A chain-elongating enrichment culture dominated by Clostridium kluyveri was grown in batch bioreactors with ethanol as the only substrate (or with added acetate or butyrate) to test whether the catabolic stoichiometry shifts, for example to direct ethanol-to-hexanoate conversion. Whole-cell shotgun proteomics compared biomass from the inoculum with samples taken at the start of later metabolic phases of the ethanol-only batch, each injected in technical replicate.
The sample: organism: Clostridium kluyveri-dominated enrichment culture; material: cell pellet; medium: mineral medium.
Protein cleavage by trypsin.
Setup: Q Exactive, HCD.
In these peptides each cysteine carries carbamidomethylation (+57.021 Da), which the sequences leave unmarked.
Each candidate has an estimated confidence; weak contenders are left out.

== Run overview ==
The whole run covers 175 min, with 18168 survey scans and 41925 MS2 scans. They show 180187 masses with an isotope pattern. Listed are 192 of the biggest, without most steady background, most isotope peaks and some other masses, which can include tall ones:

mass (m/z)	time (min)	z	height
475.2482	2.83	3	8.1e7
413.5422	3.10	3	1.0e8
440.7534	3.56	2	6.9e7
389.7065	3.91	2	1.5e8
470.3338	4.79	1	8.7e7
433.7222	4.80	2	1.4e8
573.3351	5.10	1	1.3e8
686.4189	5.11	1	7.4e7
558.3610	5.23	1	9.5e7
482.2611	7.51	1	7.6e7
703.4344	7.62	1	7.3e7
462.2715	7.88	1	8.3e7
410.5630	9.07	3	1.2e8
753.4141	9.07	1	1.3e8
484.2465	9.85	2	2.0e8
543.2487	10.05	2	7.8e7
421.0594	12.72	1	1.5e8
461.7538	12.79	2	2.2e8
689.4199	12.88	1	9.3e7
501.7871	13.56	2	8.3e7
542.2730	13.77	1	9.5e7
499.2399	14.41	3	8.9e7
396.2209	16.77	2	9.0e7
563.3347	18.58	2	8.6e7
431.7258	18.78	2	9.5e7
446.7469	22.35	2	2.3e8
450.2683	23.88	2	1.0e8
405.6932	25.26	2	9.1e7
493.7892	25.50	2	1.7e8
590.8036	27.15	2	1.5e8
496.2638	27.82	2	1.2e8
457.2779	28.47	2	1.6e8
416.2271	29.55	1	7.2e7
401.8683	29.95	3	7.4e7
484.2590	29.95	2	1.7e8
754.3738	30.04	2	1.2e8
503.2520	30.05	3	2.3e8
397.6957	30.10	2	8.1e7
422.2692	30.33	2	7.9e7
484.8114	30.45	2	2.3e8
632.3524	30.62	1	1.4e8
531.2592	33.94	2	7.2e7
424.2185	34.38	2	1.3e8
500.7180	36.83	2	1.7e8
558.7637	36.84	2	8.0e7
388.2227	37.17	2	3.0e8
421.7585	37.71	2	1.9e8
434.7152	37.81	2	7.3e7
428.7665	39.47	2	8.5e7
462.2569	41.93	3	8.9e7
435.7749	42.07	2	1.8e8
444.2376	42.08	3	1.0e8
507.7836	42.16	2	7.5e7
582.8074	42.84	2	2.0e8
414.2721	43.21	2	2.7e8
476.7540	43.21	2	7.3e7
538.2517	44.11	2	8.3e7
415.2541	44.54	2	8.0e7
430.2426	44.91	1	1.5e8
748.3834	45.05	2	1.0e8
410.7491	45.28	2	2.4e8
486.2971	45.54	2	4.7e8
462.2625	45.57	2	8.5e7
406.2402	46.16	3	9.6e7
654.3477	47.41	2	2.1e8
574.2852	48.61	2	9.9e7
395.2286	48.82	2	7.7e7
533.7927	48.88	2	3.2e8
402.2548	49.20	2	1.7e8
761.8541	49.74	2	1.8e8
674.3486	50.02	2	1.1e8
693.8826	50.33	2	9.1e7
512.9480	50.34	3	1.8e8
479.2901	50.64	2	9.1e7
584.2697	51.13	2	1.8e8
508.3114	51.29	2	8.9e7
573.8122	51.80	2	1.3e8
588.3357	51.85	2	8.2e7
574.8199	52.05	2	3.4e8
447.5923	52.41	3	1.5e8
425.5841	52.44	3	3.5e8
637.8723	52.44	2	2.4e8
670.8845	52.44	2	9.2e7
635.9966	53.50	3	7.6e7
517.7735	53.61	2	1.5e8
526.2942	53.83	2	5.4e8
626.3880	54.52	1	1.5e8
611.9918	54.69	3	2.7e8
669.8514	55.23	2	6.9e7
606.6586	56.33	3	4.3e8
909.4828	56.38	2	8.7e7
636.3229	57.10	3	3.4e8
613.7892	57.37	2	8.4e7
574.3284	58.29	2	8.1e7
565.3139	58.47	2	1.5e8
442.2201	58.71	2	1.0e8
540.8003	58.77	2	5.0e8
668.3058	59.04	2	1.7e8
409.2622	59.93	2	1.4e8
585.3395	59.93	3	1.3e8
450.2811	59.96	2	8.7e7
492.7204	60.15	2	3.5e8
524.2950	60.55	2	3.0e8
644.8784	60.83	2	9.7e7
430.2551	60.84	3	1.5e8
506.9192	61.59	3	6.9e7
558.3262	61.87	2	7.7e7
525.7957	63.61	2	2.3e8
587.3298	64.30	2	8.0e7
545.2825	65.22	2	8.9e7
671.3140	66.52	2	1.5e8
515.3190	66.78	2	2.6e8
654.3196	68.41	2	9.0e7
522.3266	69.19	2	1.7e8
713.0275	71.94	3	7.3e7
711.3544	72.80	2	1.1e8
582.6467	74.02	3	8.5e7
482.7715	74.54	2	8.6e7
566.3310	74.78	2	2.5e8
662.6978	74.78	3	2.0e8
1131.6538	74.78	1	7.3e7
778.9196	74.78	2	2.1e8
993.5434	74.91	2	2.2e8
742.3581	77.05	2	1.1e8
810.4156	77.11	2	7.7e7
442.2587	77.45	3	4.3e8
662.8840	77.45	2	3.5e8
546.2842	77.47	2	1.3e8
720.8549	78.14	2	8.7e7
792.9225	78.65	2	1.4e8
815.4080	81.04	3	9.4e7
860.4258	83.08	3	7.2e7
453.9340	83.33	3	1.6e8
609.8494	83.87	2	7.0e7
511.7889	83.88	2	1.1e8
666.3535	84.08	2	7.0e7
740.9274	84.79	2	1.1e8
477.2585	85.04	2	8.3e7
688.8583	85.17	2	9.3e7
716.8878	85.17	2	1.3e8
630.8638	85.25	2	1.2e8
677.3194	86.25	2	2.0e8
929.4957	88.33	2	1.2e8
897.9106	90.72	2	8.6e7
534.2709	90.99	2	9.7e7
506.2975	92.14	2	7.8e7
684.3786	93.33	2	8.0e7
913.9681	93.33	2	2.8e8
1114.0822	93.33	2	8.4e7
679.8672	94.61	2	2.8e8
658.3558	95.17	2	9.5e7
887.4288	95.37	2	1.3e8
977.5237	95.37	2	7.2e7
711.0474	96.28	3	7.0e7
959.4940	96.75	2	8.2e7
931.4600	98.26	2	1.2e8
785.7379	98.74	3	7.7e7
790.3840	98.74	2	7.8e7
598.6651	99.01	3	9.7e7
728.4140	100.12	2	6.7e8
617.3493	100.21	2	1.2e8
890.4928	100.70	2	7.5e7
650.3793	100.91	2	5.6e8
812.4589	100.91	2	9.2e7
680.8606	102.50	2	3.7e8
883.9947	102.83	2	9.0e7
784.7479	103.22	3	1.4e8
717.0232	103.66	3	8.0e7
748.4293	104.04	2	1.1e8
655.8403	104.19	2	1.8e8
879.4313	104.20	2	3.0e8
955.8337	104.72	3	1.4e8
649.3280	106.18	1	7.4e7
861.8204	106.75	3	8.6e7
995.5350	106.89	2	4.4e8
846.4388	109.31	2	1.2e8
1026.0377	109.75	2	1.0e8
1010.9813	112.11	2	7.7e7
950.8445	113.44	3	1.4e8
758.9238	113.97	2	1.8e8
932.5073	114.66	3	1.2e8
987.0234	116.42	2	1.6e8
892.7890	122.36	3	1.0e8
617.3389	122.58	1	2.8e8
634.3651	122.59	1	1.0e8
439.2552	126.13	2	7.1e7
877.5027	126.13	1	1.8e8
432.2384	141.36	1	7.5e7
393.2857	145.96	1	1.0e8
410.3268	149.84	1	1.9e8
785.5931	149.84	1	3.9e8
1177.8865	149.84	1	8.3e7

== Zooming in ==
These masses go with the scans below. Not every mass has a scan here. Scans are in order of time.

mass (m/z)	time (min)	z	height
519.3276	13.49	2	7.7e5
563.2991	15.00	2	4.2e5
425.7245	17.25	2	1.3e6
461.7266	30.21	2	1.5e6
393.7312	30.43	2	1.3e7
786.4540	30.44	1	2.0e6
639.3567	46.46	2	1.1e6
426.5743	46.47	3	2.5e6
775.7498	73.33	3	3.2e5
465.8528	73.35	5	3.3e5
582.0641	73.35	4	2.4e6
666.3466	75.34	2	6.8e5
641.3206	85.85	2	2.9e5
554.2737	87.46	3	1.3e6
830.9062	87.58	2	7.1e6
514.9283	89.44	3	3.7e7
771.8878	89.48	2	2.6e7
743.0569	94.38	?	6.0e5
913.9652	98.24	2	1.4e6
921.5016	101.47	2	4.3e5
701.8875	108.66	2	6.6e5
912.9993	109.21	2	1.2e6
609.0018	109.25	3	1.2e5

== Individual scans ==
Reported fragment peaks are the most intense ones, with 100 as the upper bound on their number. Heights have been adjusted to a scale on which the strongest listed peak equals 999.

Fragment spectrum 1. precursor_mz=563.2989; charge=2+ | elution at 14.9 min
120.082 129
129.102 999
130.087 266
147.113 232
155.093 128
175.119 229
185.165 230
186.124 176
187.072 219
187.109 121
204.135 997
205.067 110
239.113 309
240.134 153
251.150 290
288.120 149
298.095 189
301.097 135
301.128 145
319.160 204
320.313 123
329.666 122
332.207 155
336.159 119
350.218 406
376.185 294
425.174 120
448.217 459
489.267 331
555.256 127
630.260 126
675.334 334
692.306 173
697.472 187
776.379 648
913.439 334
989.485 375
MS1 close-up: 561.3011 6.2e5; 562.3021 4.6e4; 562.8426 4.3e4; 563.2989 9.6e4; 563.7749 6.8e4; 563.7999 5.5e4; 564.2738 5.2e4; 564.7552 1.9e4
Interpretation: VLHTGEIGDGK
Probability correct: 99%
Assignments:
m/z 147.113: y(1)
m/z 204.135: y(2)
m/z 319.160: y(3)
m/z 376.185: y(4)
m/z 489.267: y(5)
m/z 675.334: y(7)
m/z 776.379: y(8)
m/z 913.439: y(9)
m/z 350.218: b(3)
m/z 129.102: y(1)-H2O
m/z 130.087: y(1)-NH3
m/z 186.124: y(2)-H2O
m/z 187.109: y(2)-NH3
m/z 448.217: y(9)-H2O++
m/z 332.207: b(3)-H2O
m/z 185.165: a(2)
m/z 187.072: int(GE)
m/z 239.113: int(HT)
m/z 251.150: int(LH)
m/z 288.120: int(TGE)

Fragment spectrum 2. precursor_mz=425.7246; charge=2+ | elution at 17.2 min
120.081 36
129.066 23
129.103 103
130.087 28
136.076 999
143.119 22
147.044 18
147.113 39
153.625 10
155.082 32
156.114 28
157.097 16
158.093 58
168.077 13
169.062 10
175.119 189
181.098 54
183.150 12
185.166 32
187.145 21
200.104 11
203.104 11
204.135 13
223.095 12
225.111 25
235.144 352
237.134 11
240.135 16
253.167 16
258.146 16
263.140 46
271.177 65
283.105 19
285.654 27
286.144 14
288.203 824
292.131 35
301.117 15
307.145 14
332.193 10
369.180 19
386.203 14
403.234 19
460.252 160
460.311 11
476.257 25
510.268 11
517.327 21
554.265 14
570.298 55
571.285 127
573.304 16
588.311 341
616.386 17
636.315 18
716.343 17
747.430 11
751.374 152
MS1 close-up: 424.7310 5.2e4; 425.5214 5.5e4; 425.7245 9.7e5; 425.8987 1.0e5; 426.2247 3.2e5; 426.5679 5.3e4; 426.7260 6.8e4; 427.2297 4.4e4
Interpretation: VYQGDLR
Probability correct: 99%
Assignments:
m/z 175.119: y(1)
m/z 288.203: y(2)
m/z 403.234: y(3)
m/z 460.252: y(4)
m/z 588.311: y(5)
m/z 751.374: y(6)
m/z 263.140: b(2)
m/z 158.093: y(1)-NH3
m/z 271.177: y(2)-NH3
m/z 386.203: y(3)-NH3
m/z 570.298: y(5)-H2O
m/z 571.285: y(5)-NH3
m/z 285.654: y(5)-H2O++
m/z 286.144: y(5)-NH3++
m/z 235.144: a(2)
m/z 292.131: int(YQ)
m/z 301.117: int(QGD)
m/z 136.076: imm Y

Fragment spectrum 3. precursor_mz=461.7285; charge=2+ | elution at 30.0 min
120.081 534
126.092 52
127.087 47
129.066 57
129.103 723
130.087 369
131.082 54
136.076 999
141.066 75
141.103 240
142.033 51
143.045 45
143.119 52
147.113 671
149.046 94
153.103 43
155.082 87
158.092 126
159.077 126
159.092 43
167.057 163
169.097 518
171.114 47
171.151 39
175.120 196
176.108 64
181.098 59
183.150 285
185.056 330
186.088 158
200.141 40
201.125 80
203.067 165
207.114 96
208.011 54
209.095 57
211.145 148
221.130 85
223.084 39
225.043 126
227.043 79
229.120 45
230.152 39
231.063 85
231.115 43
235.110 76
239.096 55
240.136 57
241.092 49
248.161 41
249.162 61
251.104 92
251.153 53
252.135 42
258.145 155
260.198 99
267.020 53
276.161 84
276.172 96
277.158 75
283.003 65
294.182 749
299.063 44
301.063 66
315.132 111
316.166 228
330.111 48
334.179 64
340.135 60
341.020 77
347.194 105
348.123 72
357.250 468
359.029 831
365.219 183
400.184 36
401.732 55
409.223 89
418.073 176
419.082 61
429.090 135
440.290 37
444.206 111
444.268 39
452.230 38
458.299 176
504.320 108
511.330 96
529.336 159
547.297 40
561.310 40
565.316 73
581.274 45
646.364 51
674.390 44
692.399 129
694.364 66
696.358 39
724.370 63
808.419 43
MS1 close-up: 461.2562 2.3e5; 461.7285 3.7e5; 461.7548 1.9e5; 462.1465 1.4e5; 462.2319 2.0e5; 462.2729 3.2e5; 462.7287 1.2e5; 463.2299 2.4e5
Interpretation: DDYATPIK
Probability correct: 99%
Assignments:
m/z 147.113: y(1)
m/z 260.198: y(2)
m/z 357.250: y(3)
m/z 458.299: y(4)
m/z 529.336: y(5)
m/z 692.399: y(6)
m/z 231.063: b(2)
m/z 129.103: y(1)-H2O
m/z 130.087: y(1)-NH3
m/z 440.290: y(4)-H2O
m/z 511.330: y(5)-H2O
m/z 674.390: y(6)-H2O
m/z 203.067: a(2)
m/z 136.076: imm Y

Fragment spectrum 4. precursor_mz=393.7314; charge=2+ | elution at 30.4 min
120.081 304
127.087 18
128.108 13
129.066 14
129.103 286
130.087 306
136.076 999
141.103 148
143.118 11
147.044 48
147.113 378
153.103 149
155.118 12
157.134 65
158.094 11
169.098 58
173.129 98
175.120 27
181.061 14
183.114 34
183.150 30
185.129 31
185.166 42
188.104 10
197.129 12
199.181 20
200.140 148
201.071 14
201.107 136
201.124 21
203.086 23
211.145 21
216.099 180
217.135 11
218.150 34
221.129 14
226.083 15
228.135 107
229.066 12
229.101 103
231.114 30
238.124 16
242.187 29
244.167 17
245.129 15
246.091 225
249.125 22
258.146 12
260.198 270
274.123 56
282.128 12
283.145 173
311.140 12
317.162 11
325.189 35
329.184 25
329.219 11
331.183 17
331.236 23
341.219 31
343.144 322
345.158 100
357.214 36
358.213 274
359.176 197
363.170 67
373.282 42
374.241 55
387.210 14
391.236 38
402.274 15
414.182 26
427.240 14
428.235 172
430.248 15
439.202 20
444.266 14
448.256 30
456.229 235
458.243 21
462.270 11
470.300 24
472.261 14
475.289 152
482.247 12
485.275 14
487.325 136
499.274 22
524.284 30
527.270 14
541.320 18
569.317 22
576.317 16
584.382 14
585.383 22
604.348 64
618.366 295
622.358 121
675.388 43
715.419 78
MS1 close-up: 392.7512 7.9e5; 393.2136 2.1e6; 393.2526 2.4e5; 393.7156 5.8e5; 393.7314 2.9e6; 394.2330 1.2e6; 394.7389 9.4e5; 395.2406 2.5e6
Interpretation: APMNIIK
Probability correct: 99%
Assignments:
m/z 147.113: y(1)
m/z 260.198: y(2)
m/z 373.282: y(3)
m/z 487.325: y(4)
m/z 244.167: y(4)++
m/z 618.366: y(5)
m/z 715.419: y(6)
m/z 358.213: y(6)++
m/z 169.098: b(2)
m/z 414.182: b(4)
m/z 527.270: b(5)
m/z 129.103: y(1)-H2O
m/z 130.087: y(1)-NH3
m/z 242.187: y(2)-H2O
m/z 470.300: y(4)-NH3
m/z 282.128: b(3)-H2O
m/z 141.103: a(2)
m/z 499.274: a(5)
m/z 341.219: int(NII)
m/z 343.144: int(PMN)
m/z 359.176: int(MNI)
m/z 456.229: int(PMNI)
m/z 472.261: int(MNII)
m/z 569.317: int(PMNII)

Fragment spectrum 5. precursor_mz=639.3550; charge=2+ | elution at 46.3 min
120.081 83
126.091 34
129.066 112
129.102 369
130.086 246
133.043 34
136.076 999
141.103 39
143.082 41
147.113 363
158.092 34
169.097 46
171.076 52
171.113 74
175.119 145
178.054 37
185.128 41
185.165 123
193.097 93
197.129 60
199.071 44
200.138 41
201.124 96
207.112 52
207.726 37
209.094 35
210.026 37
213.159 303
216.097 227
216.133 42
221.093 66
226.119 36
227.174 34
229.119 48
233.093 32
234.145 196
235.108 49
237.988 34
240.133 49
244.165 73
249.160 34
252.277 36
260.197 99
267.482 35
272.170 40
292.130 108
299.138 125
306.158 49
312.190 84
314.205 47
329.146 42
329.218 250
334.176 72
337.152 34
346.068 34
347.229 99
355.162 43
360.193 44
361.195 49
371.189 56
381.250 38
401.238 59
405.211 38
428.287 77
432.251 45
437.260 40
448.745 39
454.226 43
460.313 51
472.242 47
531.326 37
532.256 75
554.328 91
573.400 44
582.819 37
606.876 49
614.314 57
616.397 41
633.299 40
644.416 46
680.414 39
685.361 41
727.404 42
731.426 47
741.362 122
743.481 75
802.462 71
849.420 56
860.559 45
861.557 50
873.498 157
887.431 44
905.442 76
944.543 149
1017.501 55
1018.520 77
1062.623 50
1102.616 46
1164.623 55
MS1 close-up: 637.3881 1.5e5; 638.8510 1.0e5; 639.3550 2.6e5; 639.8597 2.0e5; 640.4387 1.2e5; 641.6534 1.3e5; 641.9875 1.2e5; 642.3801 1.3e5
Interpretation: IGYAAADKDIIK
Probability correct: 90%
Assignments:
m/z 147.113: y(1)
m/z 260.197: y(2)
m/z 616.397: y(5)
m/z 731.426: y(6)
m/z 802.462: y(7)
m/z 873.498: y(8)
m/z 437.260: y(8)++
m/z 944.543: y(9)
m/z 1164.623: y(11)
m/z 582.819: y(11)++
m/z 171.113: b(2)
m/z 334.176: b(3)
m/z 405.211: b(4)
m/z 905.442: b(9)
m/z 1018.520: b(10)
m/z 129.102: y(1)-H2O
m/z 130.086: y(1)-NH3
m/z 887.431: b(9)-H2O
m/z 292.130: int(GYA)
m/z 329.146: int(AAAD)
m/z 472.242: int(DKDI)
m/z 136.076: imm Y

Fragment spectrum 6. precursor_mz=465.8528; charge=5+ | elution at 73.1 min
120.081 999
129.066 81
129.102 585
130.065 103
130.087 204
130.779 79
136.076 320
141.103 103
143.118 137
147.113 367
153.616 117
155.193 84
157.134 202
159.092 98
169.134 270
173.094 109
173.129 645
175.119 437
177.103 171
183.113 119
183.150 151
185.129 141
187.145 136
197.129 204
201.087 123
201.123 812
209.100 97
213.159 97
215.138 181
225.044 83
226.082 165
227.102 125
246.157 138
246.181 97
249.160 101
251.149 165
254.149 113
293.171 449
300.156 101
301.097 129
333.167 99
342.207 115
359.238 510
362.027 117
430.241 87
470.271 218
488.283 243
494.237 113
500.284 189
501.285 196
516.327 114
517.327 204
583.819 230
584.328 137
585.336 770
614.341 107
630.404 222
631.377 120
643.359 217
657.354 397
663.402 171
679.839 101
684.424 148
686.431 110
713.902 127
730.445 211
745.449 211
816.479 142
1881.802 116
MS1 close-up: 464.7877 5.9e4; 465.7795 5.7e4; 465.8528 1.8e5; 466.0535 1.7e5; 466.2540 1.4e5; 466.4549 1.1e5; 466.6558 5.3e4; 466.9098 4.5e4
Interpretation: KKVDAIHPGYGFLAENPELAR
Probability correct: 90%
Assignments:
m/z 175.119: y(1)
m/z 246.157: y(2)
m/z 359.238: y(3)
m/z 488.283: y(4)
m/z 585.336: y(5)
m/z 293.171: y(5)++
m/z 129.102: b(2)++
m/z 583.819: b(11)++
m/z 657.354: b(12)++
m/z 713.902: b(13)++
m/z 470.271: y(4)-H2O
m/z 300.156: int(DAI)
m/z 120.081: imm F
m/z 136.076: imm Y

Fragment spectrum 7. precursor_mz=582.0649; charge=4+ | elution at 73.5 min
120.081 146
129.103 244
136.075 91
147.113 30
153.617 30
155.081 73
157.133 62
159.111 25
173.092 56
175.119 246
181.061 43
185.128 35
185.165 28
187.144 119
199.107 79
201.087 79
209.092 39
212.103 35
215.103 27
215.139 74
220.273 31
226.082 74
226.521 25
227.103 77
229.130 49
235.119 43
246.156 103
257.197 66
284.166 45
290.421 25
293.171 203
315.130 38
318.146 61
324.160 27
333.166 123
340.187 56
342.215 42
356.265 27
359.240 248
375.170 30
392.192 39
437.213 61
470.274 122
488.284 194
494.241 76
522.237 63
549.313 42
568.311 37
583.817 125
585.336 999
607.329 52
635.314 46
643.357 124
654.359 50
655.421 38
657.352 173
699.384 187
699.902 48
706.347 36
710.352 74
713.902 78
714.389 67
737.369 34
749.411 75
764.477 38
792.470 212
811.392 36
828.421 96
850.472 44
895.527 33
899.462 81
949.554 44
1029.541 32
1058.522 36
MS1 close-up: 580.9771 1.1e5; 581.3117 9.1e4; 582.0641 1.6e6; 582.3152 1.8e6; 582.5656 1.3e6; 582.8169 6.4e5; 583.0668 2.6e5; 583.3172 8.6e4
The same neutral mass as scan 6, in a different charge state and at about the same time. The peaks in common include scan 6's b(12)++, b(13)++, y(1), y(2), y(3), y(4), y(5) and y(5)++.
Interpretation: KKVDAIHPGYGFLAENPELAR
Probability correct: 99%
Assignments:
m/z 175.119: y(1)
m/z 246.156: y(2)
m/z 359.240: y(3)
m/z 488.284: y(4)
m/z 585.336: y(5)
m/z 293.171: y(5)++
m/z 699.384: y(6)
m/z 828.421: y(7)
m/z 899.462: y(8)
m/z 257.197: b(2)
m/z 129.103: b(2)++
m/z 356.265: b(3)
m/z 655.421: b(6)
m/z 792.470: b(7)
m/z 583.817: b(11)++
m/z 657.352: b(12)++
m/z 713.902: b(13)++
m/z 749.411: b(14)++
m/z 229.130: y(2)-NH3
m/z 342.215: y(3)-NH3
m/z 470.274: y(4)-H2O
m/z 568.311: y(5)-NH3
m/z 284.166: y(5)-H2O++
m/z 811.392: y(7)-NH3
m/z 710.352: y(13)-NH3++
m/z 764.477: a(7)
m/z 155.081: int(PG)
m/z 157.133: int(AI-CO)
m/z 173.092: int(AE-CO)
m/z 185.128: int(AI)
m/z 199.107: int(PE-CO)
m/z 201.087: int(AE)
m/z 209.092: int(PE-H2O)
m/z 212.103: int(NP)
m/z 215.103: int(VD)
m/z 227.103: int(PE)
m/z 235.119: int(HP)
m/z 315.130: int(AEN)
m/z 318.146: int(PGY)
m/z 340.187: int(PEL)
m/z 437.213: int(DAIH)
m/z 522.237: int(PGYGF)
m/z 120.081: imm F
m/z 136.075: imm Y

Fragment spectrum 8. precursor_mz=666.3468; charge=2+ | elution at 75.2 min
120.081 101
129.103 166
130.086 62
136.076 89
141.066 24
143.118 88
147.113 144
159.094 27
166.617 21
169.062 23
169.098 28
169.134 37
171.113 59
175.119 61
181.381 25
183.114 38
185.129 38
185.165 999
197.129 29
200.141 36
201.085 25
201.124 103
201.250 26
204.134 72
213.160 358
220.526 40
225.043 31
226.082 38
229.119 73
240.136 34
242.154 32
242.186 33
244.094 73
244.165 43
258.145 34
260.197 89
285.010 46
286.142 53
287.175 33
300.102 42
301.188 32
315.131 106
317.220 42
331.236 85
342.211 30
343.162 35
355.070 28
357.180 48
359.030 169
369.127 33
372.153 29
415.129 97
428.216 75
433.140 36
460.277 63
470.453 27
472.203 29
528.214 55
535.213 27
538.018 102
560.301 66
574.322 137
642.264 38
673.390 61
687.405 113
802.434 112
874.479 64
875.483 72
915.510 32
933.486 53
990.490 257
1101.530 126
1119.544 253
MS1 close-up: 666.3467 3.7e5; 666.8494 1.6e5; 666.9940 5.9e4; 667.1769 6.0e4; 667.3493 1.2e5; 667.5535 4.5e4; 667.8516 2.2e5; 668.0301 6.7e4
Interpretation: LVEGMDLNEAIK
Probability correct: 99%
Assignments:
m/z 147.113: y(1)
m/z 260.197: y(2)
m/z 331.236: y(3)
m/z 460.277: y(4)
m/z 574.322: y(5)
m/z 687.405: y(6)
m/z 802.434: y(7)
m/z 933.486: y(8)
m/z 990.490: y(9)
m/z 1119.544: y(10)
m/z 213.160: b(2)
m/z 129.103: y(1)-H2O
m/z 130.086: y(1)-NH3
m/z 242.186: y(2)-H2O
m/z 1101.530: y(10)-H2O
m/z 185.165: a(2)
m/z 185.129: int(AI)
m/z 201.124: int(VE-CO)
m/z 226.082: int(NE-H2O)
m/z 229.119: int(VE)
m/z 244.094: int(NE)
m/z 286.142: int(VEG)
m/z 315.131: int(NEA)
m/z 343.162: int(DLN)
m/z 357.180: int(LNE)
m/z 428.216: int(LNEA)
m/z 433.140: int(EGMD)
m/z 472.203: int(DLNE)

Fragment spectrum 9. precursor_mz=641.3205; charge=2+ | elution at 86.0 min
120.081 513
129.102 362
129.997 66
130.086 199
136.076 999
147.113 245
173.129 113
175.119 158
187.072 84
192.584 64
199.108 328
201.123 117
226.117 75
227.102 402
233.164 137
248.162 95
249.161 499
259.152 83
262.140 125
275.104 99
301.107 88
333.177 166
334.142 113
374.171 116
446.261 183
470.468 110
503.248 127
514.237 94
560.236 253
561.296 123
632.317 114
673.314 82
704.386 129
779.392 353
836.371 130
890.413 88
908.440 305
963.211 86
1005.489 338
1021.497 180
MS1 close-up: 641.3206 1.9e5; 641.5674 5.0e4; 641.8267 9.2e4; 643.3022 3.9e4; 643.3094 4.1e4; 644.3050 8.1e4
Interpretation: LYPEFADIADK
Probability correct: 99%
Assignments:
m/z 147.113: y(1)
m/z 262.140: y(2)
m/z 333.177: y(3)
m/z 446.261: y(4)
m/z 561.296: y(5)
m/z 632.317: y(6)
m/z 779.392: y(7)
m/z 908.440: y(8)
m/z 1005.489: y(9)
m/z 503.248: b(4)
m/z 129.102: y(1)-H2O
m/z 130.086: y(1)-NH3
m/z 249.161: a(2)
m/z 187.072: int(AD)
m/z 199.108: int(PE-CO)
m/z 227.102: int(PE)
m/z 334.142: int(FAD)
m/z 374.171: int(PEF)
m/z 560.236: int(PEFAD)
m/z 673.314: int(PEFADI)
m/z 120.081: imm F
m/z 136.076: imm Y

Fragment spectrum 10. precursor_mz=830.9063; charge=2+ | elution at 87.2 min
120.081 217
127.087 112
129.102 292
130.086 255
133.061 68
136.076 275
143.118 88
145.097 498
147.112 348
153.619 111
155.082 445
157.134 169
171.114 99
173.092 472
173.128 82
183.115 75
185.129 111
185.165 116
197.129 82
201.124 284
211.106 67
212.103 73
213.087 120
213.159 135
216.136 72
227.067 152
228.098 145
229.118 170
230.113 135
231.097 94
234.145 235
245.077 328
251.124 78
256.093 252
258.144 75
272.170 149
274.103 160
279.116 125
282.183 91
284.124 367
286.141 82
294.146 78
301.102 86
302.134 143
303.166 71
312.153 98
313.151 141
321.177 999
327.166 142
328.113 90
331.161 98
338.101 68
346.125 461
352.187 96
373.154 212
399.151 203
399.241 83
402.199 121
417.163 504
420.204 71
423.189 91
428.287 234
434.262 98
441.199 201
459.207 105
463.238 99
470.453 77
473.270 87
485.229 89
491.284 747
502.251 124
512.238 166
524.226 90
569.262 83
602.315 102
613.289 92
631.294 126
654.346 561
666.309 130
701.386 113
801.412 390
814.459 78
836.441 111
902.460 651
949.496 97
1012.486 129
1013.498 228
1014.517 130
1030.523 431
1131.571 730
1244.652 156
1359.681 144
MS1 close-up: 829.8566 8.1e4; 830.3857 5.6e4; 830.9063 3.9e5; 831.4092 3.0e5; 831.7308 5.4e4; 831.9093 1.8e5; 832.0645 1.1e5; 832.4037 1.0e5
Interpretation: ATEDLTQTFYGISSK
Probability correct: 99%
Assignments:
m/z 147.112: y(1)
m/z 234.145: y(2)
m/z 321.177: y(3)
m/z 434.262: y(4)
m/z 491.284: y(5)
m/z 654.346: y(6)
m/z 801.412: y(7)
m/z 902.460: y(8)
m/z 1030.523: y(9)
m/z 1131.571: y(10)
m/z 1244.652: y(11)
m/z 1359.681: y(12)
m/z 173.092: b(2)
m/z 302.134: b(3)
m/z 417.163: b(4)
m/z 631.294: b(6)
m/z 129.102: y(1)-H2O
m/z 130.086: y(1)-NH3
m/z 216.136: y(2)-H2O
m/z 303.166: y(3)-H2O
m/z 473.270: y(5)-H2O
m/z 1013.498: y(9)-NH3
m/z 155.082: b(2)-H2O
m/z 284.124: b(3)-H2O
m/z 399.151: b(4)-H2O
m/z 512.238: b(5)-H2O
m/z 613.289: b(6)-H2O
m/z 145.097: a(2)
m/z 143.118: int(GI-CO)
m/z 171.114: int(GI)
m/z 173.128: int(IS-CO)
m/z 201.124: int(IS)
m/z 212.103: int(TQ-H2O)
m/z 213.087: int(TE-H2O)
m/z 227.067: int(ED-H2O)
m/z 229.118: int(DL)
m/z 230.113: int(TQ)
m/z 231.097: int(TE)
m/z 245.077: int(ED)
m/z 258.144: int(GIS)
m/z 313.151: int(TQT-H2O)
m/z 328.113: int(TED-H2O)
m/z 331.161: int(TQT)
m/z 346.125: int(TED)
m/z 459.207: int(TEDL)
m/z 120.081: imm F
m/z 136.076: imm Y

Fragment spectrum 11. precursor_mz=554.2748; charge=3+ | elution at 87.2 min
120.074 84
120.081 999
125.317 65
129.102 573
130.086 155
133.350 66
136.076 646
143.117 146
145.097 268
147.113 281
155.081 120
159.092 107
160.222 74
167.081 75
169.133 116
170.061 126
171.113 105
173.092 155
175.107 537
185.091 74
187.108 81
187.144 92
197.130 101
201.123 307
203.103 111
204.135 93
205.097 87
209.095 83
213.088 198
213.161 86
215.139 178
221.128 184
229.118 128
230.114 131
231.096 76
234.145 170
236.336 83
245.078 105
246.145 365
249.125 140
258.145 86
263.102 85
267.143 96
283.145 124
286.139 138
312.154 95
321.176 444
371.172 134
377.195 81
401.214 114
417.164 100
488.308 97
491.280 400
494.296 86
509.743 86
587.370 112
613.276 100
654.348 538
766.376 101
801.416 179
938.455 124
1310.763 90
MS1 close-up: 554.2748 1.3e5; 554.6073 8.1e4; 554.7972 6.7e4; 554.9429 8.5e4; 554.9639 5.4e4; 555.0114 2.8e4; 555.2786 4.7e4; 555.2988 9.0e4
The same neutral mass as scan 10, in a different charge state and at about the same time. Shared peaks include scan 10's b(2), b(4), y(1), y(2), y(3), y(5), y(6) and y(7).
Interpretation: ATEDLTQTFYGISSK
Probability correct: 99%
Assignments:
m/z 147.113: y(1)
m/z 234.145: y(2)
m/z 321.176: y(3)
m/z 491.280: y(5)
m/z 246.145: y(5)++
m/z 654.348: y(6)
m/z 801.416: y(7)
m/z 401.214: y(7)++
m/z 173.092: b(2)
m/z 417.164: b(4)
m/z 129.102: y(1)-H2O
m/z 130.086: y(1)-NH3
m/z 155.081: b(2)-H2O
m/z 613.276: b(6)-H2O
m/z 145.097: a(2)
m/z 143.117: int(GI-CO)
m/z 171.113: int(GI)
m/z 187.144: int(LT-CO)
m/z 197.130: int(LT-H2O)
m/z 201.123: int(IS)
m/z 203.103: int(TE-CO)
m/z 213.088: int(TE-H2O)
m/z 215.139: int(LT)
m/z 221.128: int(TF-CO)
m/z 229.118: int(DL)
m/z 230.114: int(TQ)
m/z 231.096: int(TE)
m/z 245.078: int(ED)
m/z 249.125: int(TF)
m/z 258.145: int(GIS)
m/z 120.081: imm F
m/z 136.076: imm Y

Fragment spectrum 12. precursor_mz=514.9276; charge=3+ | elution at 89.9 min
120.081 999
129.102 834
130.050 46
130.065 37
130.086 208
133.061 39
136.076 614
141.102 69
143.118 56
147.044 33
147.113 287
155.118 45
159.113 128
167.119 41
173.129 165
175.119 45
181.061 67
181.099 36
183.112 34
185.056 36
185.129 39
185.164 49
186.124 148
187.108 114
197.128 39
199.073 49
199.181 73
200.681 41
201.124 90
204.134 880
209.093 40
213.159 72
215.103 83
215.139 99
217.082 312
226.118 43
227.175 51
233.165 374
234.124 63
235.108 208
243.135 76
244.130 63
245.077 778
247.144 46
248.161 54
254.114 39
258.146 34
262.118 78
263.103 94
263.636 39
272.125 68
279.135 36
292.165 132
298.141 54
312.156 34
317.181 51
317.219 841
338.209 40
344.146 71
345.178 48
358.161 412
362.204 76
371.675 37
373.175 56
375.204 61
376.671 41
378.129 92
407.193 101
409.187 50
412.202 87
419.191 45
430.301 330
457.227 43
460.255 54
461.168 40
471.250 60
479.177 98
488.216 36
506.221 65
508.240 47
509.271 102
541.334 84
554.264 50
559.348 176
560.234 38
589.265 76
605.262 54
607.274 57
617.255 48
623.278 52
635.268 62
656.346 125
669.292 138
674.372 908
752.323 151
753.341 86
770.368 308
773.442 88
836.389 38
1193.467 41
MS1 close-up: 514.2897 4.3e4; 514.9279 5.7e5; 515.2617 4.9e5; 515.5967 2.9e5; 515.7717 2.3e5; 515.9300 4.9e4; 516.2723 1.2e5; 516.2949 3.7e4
Interpretation: YKDFDTVDEILGK
Probability correct: 99%
Assignments:
m/z 147.113: y(1)
m/z 204.134: y(2)
m/z 317.219: y(3)
m/z 159.113: y(3)++
m/z 430.301: y(4)
m/z 559.348: y(5)
m/z 674.372: y(6)
m/z 773.442: y(7)
m/z 292.165: b(2)
m/z 407.193: b(3)
m/z 554.264: b(4)
m/z 669.292: b(5)
m/z 129.102: y(1)-H2O
m/z 130.086: y(1)-NH3
m/z 186.124: y(2)-H2O
m/z 187.108: y(2)-NH3
m/z 541.334: y(5)-H2O
m/z 752.323: b(6)-H2O
m/z 376.671: b(6)-H2O++
m/z 173.129: int(TV-CO)
m/z 183.112: int(TV-H2O)
m/z 199.073: int(DT-H2O)
m/z 199.181: int(IL-CO)
m/z 201.124: int(TV)
m/z 215.103: int(VD)
m/z 215.139: int(EI-CO)
m/z 217.082: int(DT)
m/z 227.175: int(IL)
m/z 235.108: int(DF-CO)
m/z 243.135: int(EI)
m/z 244.130: int(KD)
m/z 245.077: int(DE)
m/z 263.103: int(DF)
m/z 344.146: int(VDE)
m/z 358.161: int(DEI)
m/z 378.129: int(DFD)
m/z 457.227: int(VDEI)
m/z 479.177: int(DFDT)
m/z 120.081: imm F
m/z 136.076: imm Y

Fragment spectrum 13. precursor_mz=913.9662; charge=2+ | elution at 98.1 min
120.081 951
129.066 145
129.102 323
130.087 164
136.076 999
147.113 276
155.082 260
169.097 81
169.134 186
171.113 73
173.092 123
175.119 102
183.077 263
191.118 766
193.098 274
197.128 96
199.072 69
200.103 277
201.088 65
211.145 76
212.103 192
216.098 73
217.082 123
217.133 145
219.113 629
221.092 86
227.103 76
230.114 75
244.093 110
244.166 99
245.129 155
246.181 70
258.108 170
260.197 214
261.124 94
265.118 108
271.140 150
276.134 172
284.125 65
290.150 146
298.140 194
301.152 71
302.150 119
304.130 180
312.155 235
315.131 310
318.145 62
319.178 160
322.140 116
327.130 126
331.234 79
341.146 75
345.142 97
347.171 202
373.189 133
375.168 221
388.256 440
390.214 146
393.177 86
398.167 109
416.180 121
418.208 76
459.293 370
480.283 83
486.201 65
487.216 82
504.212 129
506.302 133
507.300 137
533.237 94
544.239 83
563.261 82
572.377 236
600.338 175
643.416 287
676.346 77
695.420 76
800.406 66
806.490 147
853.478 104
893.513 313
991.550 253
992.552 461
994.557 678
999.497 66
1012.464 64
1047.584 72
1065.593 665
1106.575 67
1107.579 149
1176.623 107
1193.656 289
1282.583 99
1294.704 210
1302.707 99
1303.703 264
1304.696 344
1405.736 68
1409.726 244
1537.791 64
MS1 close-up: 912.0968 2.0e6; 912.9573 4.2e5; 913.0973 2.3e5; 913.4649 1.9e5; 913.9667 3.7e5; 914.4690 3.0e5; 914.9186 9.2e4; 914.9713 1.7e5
Interpretation: AFAGADTQATSYALAGALK
Probability correct: 99%
Assignments:
m/z 147.113: y(1)
m/z 260.197: y(2)
m/z 331.234: y(3)
m/z 388.256: y(4)
m/z 459.293: y(5)
m/z 572.377: y(6)
m/z 643.416: y(7)
m/z 893.513: y(9)
m/z 994.557: y(10)
m/z 1065.593: y(11)
m/z 1193.656: y(12)
m/z 1294.704: y(13)
m/z 1409.726: y(14)
m/z 1537.791: y(16)
m/z 219.113: b(2)
m/z 290.150: b(3)
m/z 347.171: b(4)
m/z 418.208: b(5)
m/z 533.237: b(6)
m/z 129.102: y(1)-H2O
m/z 130.087: y(1)-NH3
m/z 1047.584: y(11)-H2O
m/z 1176.623: y(12)-NH3
m/z 191.118: a(2)
m/z 319.178: a(4)
m/z 390.214: a(5)
m/z 129.066: int(AG)
m/z 155.082: int(AT-H2O)
m/z 173.092: int(AT)
m/z 199.072: int(DT-H2O)
m/z 200.103: int(QA)
m/z 212.103: int(TQ-H2O)
m/z 217.082: int(DT)
m/z 230.114: int(TQ)
m/z 244.093: int(GAD)
m/z 276.134: int(FAG)
m/z 301.152: int(TQA)
m/z 304.130: int(SYA-H2O)
m/z 315.131: int(AGAD)
m/z 322.140: int(SYA)
m/z 327.130: int(DTQ-H2O)
m/z 345.142: int(DTQ)
m/z 416.180: int(ADTQ)
m/z 120.081: imm F
m/z 136.076: imm Y

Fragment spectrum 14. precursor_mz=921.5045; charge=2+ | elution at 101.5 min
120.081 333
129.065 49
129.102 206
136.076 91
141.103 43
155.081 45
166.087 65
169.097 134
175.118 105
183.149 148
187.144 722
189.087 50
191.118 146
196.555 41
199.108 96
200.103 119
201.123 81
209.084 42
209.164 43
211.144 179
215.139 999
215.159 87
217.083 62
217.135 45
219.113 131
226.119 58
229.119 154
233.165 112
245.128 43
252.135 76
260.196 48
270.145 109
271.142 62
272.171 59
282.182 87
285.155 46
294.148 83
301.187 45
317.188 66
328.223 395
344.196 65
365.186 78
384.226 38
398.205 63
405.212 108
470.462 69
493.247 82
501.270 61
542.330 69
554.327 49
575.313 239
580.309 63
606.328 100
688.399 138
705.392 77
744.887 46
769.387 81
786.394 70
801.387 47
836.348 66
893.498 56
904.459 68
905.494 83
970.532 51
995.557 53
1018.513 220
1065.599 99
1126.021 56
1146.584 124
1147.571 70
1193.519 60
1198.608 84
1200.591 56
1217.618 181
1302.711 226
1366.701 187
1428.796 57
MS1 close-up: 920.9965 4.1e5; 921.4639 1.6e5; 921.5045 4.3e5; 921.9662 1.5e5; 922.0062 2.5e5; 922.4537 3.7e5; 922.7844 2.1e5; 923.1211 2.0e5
Interpretation: TIIFPATQSIYLQAM[Oxidation]K isolated at M+1
Probability correct: 90%
Assignments:
m/z 294.148: y(2)
m/z 365.186: y(3)
m/z 493.247: y(4)
m/z 606.328: y(5)
m/z 769.387: y(6)
m/z 1198.608: y(10)
m/z 1366.701: y(12)
m/z 215.139: b(2)
m/z 328.223: b(3)
m/z 129.102: y(1)-H2O
m/z 301.187: y(3)-CH4SO
m/z 542.330: y(5)-CH4SO
m/z 705.392: y(6)-CH4SO
m/z 1302.711: y(12)-CH4SO
m/z 554.327: b(5)-H2O
m/z 187.144: a(2)
m/z 252.135: int(PAT-H2O)
m/z 270.145: int(PAT)
m/z 398.205: int(PATQ)
m/z 405.212: int(YLQ)
m/z 120.081: imm F
m/z 136.076: imm Y

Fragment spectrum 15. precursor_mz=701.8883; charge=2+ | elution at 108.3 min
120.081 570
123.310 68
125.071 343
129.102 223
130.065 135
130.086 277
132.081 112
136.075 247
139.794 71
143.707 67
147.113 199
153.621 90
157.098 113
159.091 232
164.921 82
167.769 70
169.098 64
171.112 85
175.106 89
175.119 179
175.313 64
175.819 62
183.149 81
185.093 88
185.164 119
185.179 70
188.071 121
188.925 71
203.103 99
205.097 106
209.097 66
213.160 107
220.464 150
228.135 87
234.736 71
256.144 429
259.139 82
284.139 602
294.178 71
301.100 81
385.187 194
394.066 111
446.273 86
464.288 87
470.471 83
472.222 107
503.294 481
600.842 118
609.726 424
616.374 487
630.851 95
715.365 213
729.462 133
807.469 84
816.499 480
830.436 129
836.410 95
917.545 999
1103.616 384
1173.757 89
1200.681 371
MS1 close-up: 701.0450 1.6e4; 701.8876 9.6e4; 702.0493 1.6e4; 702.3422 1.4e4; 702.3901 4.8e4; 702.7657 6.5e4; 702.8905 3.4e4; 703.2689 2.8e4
Interpretation: TTPWTSILGGLTR
Probability correct: 98%
Assignments:
m/z 175.119: y(1)
m/z 446.273: y(4)
m/z 503.294: y(5)
m/z 616.374: y(6)
m/z 729.462: y(7)
m/z 816.499: y(8)
m/z 917.545: y(9)
m/z 1103.616: y(10)
m/z 1200.681: y(11)
m/z 600.842: y(11)++
m/z 203.103: b(2)
m/z 259.139: y(2)-NH3
m/z 185.093: b(2)-H2O
m/z 175.106: a(2)
m/z 228.135: int(LGG)
m/z 385.187: int(TPW)
m/z 472.222: int(PWTS)
m/z 159.091: imm W

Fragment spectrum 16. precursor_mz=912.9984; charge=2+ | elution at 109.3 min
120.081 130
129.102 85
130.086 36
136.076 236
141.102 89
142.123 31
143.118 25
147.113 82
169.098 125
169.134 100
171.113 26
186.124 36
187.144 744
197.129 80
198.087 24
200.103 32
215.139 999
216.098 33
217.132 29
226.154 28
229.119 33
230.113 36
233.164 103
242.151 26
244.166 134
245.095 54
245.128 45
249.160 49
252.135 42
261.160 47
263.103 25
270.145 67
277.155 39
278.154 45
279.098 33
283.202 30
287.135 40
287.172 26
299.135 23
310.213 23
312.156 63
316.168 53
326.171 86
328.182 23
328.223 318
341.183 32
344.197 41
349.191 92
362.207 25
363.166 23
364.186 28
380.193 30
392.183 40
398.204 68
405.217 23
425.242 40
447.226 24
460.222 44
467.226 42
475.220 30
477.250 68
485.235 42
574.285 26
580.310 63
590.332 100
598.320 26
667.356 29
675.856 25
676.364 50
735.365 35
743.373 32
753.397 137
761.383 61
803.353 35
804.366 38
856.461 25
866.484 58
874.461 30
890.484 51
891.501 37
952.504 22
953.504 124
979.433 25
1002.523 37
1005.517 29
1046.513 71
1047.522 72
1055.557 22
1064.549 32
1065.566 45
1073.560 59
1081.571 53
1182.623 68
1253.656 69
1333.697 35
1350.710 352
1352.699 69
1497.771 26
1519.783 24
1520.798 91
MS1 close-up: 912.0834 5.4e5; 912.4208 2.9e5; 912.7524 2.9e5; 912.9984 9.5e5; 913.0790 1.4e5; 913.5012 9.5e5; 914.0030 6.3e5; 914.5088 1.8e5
Interpretation: TIIFPATQSIYLQAMK
Probability correct: 99%
Assignments:
m/z 147.113: y(1)
m/z 278.154: y(2)
m/z 349.191: y(3)
m/z 477.250: y(4)
m/z 590.332: y(5)
m/z 753.397: y(6)
m/z 866.484: y(7)
m/z 953.504: y(8)
m/z 1081.571: y(9)
m/z 1182.623: y(10)
m/z 1253.656: y(11)
m/z 1350.710: y(12)
m/z 675.856: y(12)++
m/z 1497.771: y(13)
m/z 215.139: b(2)
m/z 328.223: b(3)
m/z 129.102: y(1)-H2O
m/z 130.086: y(1)-NH3
m/z 460.222: y(4)-NH3
m/z 1064.549: y(9)-NH3
m/z 197.129: b(2)-H2O
m/z 310.213: b(3)-H2O
m/z 187.144: a(2)
m/z 141.102: int(PA-CO)
m/z 169.098: int(PA)
m/z 198.087: int(QS-H2O)
m/z 200.103: int(QA)
m/z 216.098: int(QS)
m/z 217.132: int(FP-CO)
m/z 230.113: int(TQ)
m/z 233.164: int(IF-CO)
m/z 242.151: int(LQ)
m/z 245.128: int(FP)
m/z 249.160: int(IY-CO)
m/z 252.135: int(PAT-H2O)
m/z 261.160: int(IF)
m/z 270.145: int(PAT)
m/z 277.155: int(IY)
m/z 316.168: int(FPA)
m/z 364.186: int(SIY)
m/z 398.204: int(PATQ)
m/z 485.235: int(PATQS)
m/z 598.320: int(PATQSI)
m/z 120.081: imm F
m/z 136.076: imm Y

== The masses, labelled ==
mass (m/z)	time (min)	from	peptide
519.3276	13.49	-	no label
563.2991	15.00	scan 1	VLHTGEIGDGK
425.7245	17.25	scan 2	VYQGDLR
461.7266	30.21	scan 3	DDYATPIK
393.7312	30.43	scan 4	APMNIIK
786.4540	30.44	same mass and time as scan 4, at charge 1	APMNIIK
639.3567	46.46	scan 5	IGYAAADKDIIK
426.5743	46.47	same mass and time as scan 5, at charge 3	IGYAAADKDIIK
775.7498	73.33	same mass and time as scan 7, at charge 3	KKVDAIHPGYGFLAENPELAR
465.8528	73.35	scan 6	KKVDAIHPGYGFLAENPELAR
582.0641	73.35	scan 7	KKVDAIHPGYGFLAENPELAR
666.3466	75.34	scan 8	LVEGMDLNEAIK
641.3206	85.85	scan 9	LYPEFADIADK
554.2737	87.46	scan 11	ATEDLTQTFYGISSK
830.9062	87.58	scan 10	ATEDLTQTFYGISSK
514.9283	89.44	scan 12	YKDFDTVDEILGK
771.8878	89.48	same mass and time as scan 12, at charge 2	YKDFDTVDEILGK
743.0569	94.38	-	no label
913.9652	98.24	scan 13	AFAGADTQATSYALAGALK
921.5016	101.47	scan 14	TIIFPATQSIYLQAM[Oxidation]K isolated at M+1
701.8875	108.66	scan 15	TTPWTSILGGLTR
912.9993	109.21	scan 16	TIIFPATQSIYLQAMK
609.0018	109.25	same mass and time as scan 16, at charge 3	TIIFPATQSIYLQAMK